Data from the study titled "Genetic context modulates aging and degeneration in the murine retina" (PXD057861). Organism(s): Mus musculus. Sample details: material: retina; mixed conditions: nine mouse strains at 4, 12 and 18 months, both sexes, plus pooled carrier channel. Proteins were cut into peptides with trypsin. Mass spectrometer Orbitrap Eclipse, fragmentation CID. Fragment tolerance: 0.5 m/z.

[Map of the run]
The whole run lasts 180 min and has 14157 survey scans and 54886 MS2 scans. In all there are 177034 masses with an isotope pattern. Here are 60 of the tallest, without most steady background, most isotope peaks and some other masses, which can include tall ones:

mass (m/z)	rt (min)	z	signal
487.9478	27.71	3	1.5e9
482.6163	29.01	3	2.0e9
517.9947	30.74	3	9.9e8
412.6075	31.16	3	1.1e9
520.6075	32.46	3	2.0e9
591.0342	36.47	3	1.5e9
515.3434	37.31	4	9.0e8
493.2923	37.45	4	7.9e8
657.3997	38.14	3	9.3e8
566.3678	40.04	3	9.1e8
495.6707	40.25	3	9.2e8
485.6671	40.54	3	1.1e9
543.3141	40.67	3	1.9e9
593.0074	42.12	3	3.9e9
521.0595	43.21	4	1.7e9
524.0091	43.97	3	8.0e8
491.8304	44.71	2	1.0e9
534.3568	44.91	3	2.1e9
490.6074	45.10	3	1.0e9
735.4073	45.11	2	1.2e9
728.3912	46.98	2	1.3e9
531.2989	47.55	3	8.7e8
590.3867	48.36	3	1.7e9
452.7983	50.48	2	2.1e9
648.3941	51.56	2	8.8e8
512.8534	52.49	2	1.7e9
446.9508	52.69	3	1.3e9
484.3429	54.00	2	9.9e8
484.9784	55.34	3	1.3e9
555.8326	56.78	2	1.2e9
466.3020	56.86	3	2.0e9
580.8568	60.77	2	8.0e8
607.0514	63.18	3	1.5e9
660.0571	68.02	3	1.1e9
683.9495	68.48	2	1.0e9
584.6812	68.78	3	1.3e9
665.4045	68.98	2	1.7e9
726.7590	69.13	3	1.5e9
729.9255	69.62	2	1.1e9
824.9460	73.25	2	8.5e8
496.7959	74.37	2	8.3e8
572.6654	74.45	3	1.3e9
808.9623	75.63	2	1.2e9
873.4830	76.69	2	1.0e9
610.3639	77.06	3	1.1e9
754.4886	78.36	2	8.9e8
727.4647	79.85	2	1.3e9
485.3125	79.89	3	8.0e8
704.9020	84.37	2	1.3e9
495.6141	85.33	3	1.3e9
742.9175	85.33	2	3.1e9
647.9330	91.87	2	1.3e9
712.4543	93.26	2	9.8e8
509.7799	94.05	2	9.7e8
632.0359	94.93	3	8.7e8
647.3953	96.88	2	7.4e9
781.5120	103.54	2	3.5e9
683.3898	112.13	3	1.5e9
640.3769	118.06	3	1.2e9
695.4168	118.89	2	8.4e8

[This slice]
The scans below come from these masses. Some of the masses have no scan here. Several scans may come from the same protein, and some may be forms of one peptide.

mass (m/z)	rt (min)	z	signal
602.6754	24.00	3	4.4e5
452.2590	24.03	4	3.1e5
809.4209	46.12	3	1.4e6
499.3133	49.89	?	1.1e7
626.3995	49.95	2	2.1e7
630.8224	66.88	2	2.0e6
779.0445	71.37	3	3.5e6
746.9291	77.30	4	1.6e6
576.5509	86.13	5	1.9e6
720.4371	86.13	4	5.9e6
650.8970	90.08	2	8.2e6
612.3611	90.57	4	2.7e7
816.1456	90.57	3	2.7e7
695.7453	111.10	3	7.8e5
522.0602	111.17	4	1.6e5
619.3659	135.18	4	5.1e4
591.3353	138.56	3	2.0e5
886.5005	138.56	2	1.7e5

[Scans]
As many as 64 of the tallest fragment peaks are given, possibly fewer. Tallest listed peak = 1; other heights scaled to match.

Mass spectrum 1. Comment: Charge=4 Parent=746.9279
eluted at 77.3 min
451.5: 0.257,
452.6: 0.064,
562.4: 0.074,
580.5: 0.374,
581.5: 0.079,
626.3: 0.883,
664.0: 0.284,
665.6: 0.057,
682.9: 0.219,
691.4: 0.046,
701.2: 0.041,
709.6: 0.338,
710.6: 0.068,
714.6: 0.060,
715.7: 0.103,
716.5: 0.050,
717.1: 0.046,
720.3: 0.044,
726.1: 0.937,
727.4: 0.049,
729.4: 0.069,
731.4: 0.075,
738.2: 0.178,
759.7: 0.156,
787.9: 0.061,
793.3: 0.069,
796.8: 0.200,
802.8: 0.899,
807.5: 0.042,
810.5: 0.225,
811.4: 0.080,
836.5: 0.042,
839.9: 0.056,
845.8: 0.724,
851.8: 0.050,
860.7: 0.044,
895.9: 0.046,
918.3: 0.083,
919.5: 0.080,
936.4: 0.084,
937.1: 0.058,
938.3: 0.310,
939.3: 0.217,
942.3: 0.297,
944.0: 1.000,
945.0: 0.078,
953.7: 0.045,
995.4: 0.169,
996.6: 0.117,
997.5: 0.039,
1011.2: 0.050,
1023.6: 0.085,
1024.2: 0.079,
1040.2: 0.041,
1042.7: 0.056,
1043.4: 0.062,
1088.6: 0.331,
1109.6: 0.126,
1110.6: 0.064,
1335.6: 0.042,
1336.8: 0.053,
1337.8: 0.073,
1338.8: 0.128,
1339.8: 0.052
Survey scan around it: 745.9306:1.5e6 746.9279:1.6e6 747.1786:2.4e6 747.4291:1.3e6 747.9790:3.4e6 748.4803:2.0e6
Assigned peaks:
mz,ion
451.5,y1
452.6,y1 isotope
562.4,y2-H2O
580.5,y2
581.5,y2 isotope
626.3,b11 3+
664.0,b12 3+
682.9,b13 3+
691.4,y3-H2O
709.6,y3
710.6,y3 isotope
726.1,b14 3+
759.7,b15 3+
802.8,b16 3+
807.5,b9 2+
810.5,y4
811.4,y4 isotope
845.8,b17 3+
938.3,b11 2+
995.4,b12 2+
1023.6,b13 2+
1088.6,b14 2+
1109.6,y7
1110.6,y7 isotope
Peptide: (+304.21)-QRPEGIK(+304.21)PVFDLGETEEK(+304.21)
Match confidence: 99%
Could also be: none found
Protein: MAP kinase-activating death domain protein (Madd, Q80U28)

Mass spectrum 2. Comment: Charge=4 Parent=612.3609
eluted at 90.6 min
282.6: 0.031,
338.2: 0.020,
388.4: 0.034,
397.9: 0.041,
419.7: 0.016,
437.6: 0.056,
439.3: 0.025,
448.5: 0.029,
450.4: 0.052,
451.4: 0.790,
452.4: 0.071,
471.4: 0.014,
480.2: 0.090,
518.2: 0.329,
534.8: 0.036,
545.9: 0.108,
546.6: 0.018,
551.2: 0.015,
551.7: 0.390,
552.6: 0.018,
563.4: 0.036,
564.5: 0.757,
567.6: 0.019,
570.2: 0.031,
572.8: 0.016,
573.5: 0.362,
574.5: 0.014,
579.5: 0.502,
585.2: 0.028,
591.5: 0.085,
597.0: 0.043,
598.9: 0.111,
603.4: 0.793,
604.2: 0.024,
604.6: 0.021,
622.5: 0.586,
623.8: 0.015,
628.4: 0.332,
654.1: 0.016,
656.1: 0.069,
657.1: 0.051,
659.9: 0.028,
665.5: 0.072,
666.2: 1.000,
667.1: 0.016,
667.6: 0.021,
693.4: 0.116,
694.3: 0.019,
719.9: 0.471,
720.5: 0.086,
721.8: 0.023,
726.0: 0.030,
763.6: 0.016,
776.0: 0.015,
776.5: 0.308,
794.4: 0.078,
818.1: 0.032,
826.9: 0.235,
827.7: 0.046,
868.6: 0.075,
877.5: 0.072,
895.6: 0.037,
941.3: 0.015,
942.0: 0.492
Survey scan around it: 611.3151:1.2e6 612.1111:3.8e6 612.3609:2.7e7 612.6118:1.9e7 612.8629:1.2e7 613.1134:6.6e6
Assigned peaks:
mz,ion
451.4,y1
452.4,y1 isotope
564.5,y2
591.5,b5 2+
656.1,b6 2+
693.4,y3
694.3,y3 isotope
719.9,b7 2+
776.5,b8 2+
794.4,y4
826.9,b9 2+
895.6,y5
942.0,b11 2+
Peptide: (+304.21)-TK(+304.21)DDLEQLTTEIK(+304.21)
Match confidence: 99%
Could also be: none found
Protein: Syntaxin-3 (Stx3, Q64704)

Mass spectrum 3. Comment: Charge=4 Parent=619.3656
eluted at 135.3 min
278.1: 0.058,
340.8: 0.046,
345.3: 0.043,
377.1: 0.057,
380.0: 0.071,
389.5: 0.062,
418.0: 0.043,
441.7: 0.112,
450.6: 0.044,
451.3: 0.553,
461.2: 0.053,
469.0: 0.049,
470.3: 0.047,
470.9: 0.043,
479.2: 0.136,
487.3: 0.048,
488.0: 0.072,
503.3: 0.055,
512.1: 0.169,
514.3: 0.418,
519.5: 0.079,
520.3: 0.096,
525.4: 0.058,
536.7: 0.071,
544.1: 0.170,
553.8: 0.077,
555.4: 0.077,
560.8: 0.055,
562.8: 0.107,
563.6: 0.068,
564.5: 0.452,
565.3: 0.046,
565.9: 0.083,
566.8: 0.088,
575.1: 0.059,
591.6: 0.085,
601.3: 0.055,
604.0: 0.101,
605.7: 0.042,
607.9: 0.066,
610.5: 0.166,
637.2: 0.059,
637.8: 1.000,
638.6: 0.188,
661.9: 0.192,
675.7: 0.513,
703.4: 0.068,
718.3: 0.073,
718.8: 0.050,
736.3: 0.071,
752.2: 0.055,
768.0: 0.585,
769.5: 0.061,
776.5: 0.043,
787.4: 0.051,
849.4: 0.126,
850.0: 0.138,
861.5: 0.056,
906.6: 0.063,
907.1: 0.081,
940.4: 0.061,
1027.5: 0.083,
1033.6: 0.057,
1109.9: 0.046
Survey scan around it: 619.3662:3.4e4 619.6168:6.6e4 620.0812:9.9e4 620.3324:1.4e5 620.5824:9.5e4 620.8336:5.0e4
Assigned peaks:
mz,ion
451.3,y1
520.3,b6 2+ or y6 2+
564.5,y2
661.9,b9 2+ or y9 2+
768.0,b11 2+
849.4,b12 2+
906.6,b13 2+
Peptide: (+304.21)-EHWNPAIVALVYNVLK(+304.21)
Match confidence: 70%
Could also be: something else (30%)
Protein: Serine/threonine-protein phosphatase 2A 56 kDa regulatory subunit epsilon isoform (Ppp2r5e, Q61151), if the peptide is right

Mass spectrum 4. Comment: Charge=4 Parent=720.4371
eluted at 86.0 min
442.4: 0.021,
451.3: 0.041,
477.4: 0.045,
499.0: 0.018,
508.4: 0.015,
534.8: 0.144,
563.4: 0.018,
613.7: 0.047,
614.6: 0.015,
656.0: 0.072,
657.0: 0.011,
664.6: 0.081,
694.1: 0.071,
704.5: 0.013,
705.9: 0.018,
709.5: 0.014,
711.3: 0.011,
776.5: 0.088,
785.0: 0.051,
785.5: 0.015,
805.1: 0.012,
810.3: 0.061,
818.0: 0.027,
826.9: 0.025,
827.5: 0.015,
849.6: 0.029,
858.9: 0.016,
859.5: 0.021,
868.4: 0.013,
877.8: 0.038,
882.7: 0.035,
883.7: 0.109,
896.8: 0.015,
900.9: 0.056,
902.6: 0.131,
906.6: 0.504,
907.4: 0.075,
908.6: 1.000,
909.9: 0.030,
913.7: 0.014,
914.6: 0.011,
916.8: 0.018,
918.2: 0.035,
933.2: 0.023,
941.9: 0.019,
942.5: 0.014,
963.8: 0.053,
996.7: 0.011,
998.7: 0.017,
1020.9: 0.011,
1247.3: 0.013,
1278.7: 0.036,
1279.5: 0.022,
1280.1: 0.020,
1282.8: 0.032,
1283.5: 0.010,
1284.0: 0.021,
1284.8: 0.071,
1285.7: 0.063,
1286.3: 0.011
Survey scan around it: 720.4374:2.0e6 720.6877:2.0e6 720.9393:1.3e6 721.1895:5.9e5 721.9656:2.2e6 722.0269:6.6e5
Relative to scan 2, this peptide measures about 432.30 Da heavier. Shared peaks include that scan's b6 2+, b8 2+, b9 2+ and y1.
Assigned peaks:
mz,ion
442.4,y2 2+
451.3,y1
477.4,b3 2+
534.8,b4 2+
656.0,b6 2+
664.6,y6 2+
776.5,b8 2+
785.0,y8 2+
818.0,b9-H2O 2+
826.9,b9 2+
849.6,y9 2+
877.8,b10 2+
883.7,y2
933.2,b11-H2O 2+
963.8,y11 2+
Peptide: (+304.21)-TK(+304.21)DDLEQLTTEIK(+304.21)K(+304.21)
Match confidence: 99%
Could also be: none found
Protein: Syntaxin-3 (Stx3, Q64704)

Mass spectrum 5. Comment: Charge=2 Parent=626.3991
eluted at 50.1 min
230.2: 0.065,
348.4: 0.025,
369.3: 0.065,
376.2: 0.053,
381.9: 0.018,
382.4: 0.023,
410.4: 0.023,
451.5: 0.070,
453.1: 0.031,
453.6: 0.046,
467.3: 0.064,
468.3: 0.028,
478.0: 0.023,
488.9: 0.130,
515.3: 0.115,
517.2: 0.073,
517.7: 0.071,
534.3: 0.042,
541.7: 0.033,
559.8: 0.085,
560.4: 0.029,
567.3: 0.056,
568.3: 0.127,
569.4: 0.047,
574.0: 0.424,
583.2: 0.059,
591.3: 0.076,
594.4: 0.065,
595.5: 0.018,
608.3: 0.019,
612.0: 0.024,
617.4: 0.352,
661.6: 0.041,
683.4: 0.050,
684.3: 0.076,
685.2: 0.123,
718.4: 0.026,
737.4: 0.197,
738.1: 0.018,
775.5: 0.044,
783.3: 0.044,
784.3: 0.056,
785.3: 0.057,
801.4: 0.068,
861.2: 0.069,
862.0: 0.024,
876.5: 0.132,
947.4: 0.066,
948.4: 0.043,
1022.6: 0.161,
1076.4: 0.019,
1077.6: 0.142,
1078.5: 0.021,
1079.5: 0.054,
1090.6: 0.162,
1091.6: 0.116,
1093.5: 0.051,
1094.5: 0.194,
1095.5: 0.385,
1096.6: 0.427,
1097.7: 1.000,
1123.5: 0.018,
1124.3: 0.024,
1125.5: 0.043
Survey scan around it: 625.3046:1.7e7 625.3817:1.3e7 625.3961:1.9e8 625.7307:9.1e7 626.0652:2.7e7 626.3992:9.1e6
Assigned peaks:
mz,ion
348.4,a1
376.2,b1
451.5,y1
534.3,b3
591.3,b4
617.4,prec-H2O 2+
661.6,y3
718.4,y4
775.5,y5
783.3,b6-H2O
801.4,b6
876.5,y6
Peptide: (+304.21)-ATGGPLK(+304.21)
Match confidence: 70%
Could also be: something else (30%)
Protein: Thymocyte nuclear protein 1 (Thyn1, Q91YJ3), if the peptide is right

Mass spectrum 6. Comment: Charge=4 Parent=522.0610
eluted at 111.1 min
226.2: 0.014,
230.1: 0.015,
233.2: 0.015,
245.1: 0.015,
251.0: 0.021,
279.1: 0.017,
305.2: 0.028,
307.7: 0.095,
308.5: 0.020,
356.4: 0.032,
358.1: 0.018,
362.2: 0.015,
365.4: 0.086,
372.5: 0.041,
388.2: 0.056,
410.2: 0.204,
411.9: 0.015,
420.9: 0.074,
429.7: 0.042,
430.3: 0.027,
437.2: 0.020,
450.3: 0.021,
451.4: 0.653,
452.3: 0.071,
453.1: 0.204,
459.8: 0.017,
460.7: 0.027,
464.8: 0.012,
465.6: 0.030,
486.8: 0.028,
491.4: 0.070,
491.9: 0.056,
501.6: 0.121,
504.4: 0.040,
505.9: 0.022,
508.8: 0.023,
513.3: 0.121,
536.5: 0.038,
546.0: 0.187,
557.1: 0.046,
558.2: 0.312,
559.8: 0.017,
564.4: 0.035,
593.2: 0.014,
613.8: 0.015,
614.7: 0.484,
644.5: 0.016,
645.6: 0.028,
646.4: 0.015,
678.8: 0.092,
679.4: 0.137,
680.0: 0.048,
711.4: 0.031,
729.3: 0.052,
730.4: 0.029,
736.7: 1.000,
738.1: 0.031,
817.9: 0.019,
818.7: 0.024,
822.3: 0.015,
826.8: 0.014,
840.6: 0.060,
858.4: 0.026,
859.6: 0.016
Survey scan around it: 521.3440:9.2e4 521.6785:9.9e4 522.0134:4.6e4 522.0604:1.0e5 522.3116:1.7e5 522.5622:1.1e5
Assigned peaks:
mz,ion
307.7,y2 2+
365.4,y3 2+
451.4,y1
452.3,y1 isotope
501.6,b6 2+
558.2,b7 2+
614.7,b8 2+ or y2
679.4,b9 2+
729.3,y3
730.4,y3 isotope
736.7,b10 2+
840.6,y4-H2O
858.4,y4
859.6,y4 isotope
Peptide: (+304.21)-LREAVQLLEDYK(+304.21)
Match confidence: 99%
Could also be: none found
Protein: Sideroflexin-5 (Sfxn5, Q925N0)

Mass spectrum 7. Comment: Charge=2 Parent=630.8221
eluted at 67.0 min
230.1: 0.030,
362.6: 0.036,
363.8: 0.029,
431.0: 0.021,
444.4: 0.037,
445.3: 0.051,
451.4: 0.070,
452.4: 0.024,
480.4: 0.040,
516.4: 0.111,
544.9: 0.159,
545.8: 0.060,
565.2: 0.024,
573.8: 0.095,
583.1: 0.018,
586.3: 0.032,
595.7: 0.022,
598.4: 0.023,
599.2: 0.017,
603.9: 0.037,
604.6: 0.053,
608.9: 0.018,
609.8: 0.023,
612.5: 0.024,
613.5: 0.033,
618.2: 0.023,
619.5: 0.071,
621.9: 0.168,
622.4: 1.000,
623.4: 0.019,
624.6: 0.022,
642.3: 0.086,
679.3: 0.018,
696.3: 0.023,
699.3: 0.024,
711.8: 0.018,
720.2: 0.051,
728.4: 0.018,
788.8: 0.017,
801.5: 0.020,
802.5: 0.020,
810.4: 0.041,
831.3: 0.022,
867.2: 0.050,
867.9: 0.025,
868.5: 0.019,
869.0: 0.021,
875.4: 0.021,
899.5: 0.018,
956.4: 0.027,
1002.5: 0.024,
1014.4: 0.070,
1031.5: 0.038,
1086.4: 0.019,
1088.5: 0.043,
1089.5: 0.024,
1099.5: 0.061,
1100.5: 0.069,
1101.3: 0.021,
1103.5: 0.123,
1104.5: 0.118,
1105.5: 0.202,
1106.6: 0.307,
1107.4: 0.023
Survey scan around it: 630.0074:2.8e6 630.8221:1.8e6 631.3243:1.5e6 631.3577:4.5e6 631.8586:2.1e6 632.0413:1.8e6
Assigned peaks:
mz,ion
612.5,y5
621.9,prec-H2O 2+
699.3,y6
720.2,b7
956.4,b9-NH3
Peptide: (+42.01)-MSTEASARPLR
Match confidence: 25%
Could also be: (+304.21)-MPEFYNR (10%); something else (65%)
Another sequence also explains some of the peaks.
Protein: Dynactin subunit 1 (Dctn1, O08788), if the peptide is right

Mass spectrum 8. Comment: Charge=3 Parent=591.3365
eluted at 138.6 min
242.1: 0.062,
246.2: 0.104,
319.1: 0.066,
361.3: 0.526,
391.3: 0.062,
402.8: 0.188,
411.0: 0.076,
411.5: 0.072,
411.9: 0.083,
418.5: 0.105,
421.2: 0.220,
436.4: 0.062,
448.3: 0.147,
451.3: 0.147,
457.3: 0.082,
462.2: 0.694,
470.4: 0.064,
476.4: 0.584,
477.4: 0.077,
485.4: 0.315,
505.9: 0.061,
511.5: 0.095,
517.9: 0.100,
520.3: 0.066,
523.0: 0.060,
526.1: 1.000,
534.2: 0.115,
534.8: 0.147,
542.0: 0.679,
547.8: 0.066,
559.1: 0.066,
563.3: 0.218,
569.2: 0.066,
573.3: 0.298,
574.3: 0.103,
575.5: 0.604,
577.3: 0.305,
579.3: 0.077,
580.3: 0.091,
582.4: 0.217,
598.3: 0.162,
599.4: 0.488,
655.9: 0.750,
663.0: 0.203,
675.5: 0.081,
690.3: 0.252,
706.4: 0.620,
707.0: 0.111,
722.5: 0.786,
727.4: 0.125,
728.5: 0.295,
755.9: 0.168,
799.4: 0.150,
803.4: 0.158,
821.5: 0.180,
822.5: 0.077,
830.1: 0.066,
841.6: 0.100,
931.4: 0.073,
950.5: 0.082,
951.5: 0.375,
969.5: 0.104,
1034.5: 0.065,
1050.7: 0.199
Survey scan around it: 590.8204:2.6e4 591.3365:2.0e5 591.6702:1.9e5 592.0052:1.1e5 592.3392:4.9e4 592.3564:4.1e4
Assigned peaks:
mz,ion
246.2,y2
361.3,y3
411.5,y7 2+
418.5,b1
462.2,y4
526.1,b7 2+
575.5,y5
599.4,b8 2+
655.9,b9 2+
675.5,b4
706.4,b10 2+
722.5,y6
799.4,b12 2+
821.5,y7
950.5,y8
951.5,b6
1050.7,b7
Peptide: (+304.21)-LLGSFEVFITDAR
Match confidence: 99%
Could also be: none found
Protein: Ribosomal L1 domain-containing protein 1 (Rsl1d1, Q8BVY0)

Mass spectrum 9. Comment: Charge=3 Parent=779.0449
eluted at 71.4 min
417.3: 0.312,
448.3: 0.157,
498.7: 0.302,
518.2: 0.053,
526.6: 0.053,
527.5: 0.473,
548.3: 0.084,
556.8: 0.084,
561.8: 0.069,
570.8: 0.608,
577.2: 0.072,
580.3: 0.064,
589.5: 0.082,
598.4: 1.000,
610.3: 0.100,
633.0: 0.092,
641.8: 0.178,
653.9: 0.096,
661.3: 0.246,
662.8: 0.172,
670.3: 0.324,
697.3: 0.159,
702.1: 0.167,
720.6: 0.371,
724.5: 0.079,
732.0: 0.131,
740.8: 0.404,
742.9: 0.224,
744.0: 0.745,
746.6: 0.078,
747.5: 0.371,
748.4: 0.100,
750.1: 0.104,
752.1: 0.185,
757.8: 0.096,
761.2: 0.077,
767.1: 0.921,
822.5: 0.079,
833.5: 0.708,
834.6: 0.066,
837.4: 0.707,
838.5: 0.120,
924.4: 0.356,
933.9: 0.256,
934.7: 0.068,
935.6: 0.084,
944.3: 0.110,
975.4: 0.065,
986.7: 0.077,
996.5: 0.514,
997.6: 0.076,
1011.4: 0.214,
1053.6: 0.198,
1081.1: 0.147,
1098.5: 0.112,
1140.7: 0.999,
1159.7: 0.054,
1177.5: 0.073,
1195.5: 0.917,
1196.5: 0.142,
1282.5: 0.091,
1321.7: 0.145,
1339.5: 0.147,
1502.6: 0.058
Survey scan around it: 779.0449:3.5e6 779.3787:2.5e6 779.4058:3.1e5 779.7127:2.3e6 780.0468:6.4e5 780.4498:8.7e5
Assigned peaks:
mz,ion
417.3,b5 2+
448.3,y3
527.5,b7 2+
570.8,b8 2+
577.2,y4
589.5,y10-H2O 2+
598.4,y10 2+
610.3,b9-H2O 2+
633.0,y11-H2O 2+
641.8,y11 2+
653.9,b10-H2O 2+
661.3,y12-H2O 2+
662.8,b10 2+
670.3,y12 2+
697.3,b11-H2O 2+
740.8,b12-H2O 2+
742.9,y13-H2O 2+
750.1,b12 2+
752.1,y13 2+
833.5,b5
834.6,b5 isotope
837.4,y6
838.5,y6 isotope
924.4,y7
935.6,b15-H2O 2+
944.3,b15 2+
996.5,b6
997.6,b6 isotope
1011.4,y8
1053.6,b7
1081.1,b17 2+
1098.5,y9
1140.7,b8
1177.5,y10-H2O
1195.5,y10
1196.5,y10 isotope
1282.5,y11
1339.5,y12
1502.6,y13
Peptide: (+304.21)-ASEQIYGSPSSSPYEC(+57.02)LR
Match confidence: 99%
Could also be: none found
Protein: Dynactin subunit 1 (Dctn1, O08788)

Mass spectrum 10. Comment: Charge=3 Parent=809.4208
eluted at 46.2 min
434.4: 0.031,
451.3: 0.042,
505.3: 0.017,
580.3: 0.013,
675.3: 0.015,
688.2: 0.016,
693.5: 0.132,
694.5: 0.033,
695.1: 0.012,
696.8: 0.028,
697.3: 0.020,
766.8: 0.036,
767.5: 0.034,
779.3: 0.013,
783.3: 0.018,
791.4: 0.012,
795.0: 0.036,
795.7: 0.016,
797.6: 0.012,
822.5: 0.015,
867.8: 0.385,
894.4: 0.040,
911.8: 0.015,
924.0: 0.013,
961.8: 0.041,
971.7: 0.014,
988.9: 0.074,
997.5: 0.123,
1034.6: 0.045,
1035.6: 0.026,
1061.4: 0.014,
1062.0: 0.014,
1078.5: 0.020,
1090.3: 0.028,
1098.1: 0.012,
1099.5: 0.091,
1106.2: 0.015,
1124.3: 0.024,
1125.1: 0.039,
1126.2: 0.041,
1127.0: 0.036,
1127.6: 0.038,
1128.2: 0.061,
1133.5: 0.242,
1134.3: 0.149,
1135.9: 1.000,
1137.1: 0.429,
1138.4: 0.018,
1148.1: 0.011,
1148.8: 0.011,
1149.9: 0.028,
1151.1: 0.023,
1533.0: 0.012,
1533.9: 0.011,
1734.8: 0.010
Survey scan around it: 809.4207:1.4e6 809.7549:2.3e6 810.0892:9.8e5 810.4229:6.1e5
Assigned peaks:
mz,ion
451.3,y1
693.5,y3
694.5,y3 isotope
696.8,b10 2+
867.8,b13 2+
894.4,b5
961.8,y14 2+
1034.6,y6
1035.6,y6 isotope
1135.9,b8
1137.1,b8 isotope
1533.0,y11
1533.9,y11 isotope
Peptide: (+304.21)-EATC(+57.02)QPSGTRPEDIEK(+304.21)
Match confidence: 99%
Could also be: none found
Protein: Microtubule-associated protein tau (Mapt, P10637)

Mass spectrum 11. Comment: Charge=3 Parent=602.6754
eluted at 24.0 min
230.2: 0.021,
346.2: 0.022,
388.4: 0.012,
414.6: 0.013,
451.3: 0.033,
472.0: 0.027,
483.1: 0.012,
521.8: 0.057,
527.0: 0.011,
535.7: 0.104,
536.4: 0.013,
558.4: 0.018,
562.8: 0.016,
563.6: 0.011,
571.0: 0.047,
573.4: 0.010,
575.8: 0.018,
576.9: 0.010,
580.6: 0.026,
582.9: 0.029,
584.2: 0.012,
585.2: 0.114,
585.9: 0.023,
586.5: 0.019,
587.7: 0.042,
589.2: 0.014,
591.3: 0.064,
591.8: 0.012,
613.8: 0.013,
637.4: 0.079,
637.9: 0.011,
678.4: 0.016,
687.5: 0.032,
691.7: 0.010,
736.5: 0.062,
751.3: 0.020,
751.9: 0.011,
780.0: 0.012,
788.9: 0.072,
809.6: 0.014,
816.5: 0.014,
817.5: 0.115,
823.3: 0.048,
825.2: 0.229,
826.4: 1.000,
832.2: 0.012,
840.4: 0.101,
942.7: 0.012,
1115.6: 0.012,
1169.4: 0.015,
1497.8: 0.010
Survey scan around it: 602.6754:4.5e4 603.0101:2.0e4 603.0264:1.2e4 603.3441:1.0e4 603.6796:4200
Assigned peaks:
mz,ion
346.2,b3 2+
451.3,y1
472.0,b5 2+
535.7,b6 2+
580.6,y2
585.2,b7 2+
637.4,y3
736.5,y4
Peptide: (+304.21)-RTEHNQVGEK(+304.21)
Match confidence: 99%
Could also be: none found
Protein: a variant or close relative of Lamina-associated polypeptide 2, isoforms beta/delta/epsilon/gamma (Tmpo, Q61029)

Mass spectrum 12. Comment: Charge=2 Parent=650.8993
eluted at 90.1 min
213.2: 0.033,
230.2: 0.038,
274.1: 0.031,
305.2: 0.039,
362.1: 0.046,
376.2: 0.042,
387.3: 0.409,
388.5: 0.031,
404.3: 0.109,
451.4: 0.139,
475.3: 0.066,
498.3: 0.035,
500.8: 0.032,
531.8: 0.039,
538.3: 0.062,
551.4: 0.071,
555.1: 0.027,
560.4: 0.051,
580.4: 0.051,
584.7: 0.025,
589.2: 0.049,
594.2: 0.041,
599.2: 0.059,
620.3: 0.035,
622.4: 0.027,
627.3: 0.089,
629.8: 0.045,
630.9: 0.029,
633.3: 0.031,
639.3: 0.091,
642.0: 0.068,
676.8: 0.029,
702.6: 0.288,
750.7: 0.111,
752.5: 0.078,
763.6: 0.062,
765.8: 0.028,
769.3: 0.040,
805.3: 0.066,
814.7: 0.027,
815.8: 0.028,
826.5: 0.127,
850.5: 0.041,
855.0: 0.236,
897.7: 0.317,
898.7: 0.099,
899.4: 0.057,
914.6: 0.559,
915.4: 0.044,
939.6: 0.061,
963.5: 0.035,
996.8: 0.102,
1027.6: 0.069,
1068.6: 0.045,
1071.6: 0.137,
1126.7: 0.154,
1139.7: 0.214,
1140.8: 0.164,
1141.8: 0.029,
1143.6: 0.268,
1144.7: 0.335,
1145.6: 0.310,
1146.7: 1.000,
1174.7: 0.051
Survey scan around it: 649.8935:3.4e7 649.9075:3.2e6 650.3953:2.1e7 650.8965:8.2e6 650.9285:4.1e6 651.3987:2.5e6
Assigned peaks:
mz,ion
274.1,y2
387.3,y3
388.5,y3 isotope
475.3,b2
589.2,b4
642.0,prec-H2O 2+
702.6,b5
752.5,y7-NH3
826.5,y8
914.6,b7
915.4,b7 isotope
939.6,y9
1027.6,b8
1126.7,b9
Peptide: (+304.21)-GLGGLPDIVR
Match confidence: 99%
Could also be: none found
Protein: Ubiquitin carboxyl-terminal hydrolase 5 (Usp5, P56399)

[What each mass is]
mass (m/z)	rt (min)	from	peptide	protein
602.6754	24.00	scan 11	(+304.21)-RTEHNQVGEK(+304.21)	a variant or close relative of Tmpo
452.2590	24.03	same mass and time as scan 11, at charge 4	(+304.21)-RTEHNQVGEK(+304.21)	a variant or close relative of Tmpo
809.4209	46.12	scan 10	(+304.21)-EATC(+57.02)QPSGTRPEDIEK(+304.21)	Mapt
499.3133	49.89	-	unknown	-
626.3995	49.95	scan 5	(+304.21)-ATGGPLK(+304.21) (uncertain)	Thyn1, if the peptide is right
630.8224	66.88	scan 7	(+42.01)-MSTEASARPLR (only a guess)	Dctn1, if the peptide is right
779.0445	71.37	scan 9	(+304.21)-ASEQIYGSPSSSPYEC(+57.02)LR	Dctn1
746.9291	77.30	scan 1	(+304.21)-QRPEGIK(+304.21)PVFDLGETEEK(+304.21)	Madd
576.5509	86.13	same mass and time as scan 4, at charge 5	(+304.21)-TK(+304.21)DDLEQLTTEIK(+304.21)K(+304.21)	Stx3
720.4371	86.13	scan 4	(+304.21)-TK(+304.21)DDLEQLTTEIK(+304.21)K(+304.21)	Stx3
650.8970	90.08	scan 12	(+304.21)-GLGGLPDIVR	Usp5
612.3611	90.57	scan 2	(+304.21)-TK(+304.21)DDLEQLTTEIK(+304.21)	Stx3
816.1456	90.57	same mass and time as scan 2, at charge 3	(+304.21)-TK(+304.21)DDLEQLTTEIK(+304.21)	Stx3
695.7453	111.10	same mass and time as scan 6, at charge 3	(+304.21)-LREAVQLLEDYK(+304.21)	Sfxn5
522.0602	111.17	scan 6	(+304.21)-LREAVQLLEDYK(+304.21)	Sfxn5
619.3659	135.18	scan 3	(+304.21)-EHWNPAIVALVYNVLK(+304.21) (uncertain)	Ppp2r5e, if the peptide is right
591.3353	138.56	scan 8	(+304.21)-LLGSFEVFITDAR	Rsl1d1
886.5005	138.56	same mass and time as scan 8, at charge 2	(+304.21)-LLGSFEVFITDAR	Rsl1d1

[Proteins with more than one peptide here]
- Scans 2 and 4: 2 peptides of Syntaxin-3 (Stx3, Q64704). These scans cover residues 73-86 of its 289 residues.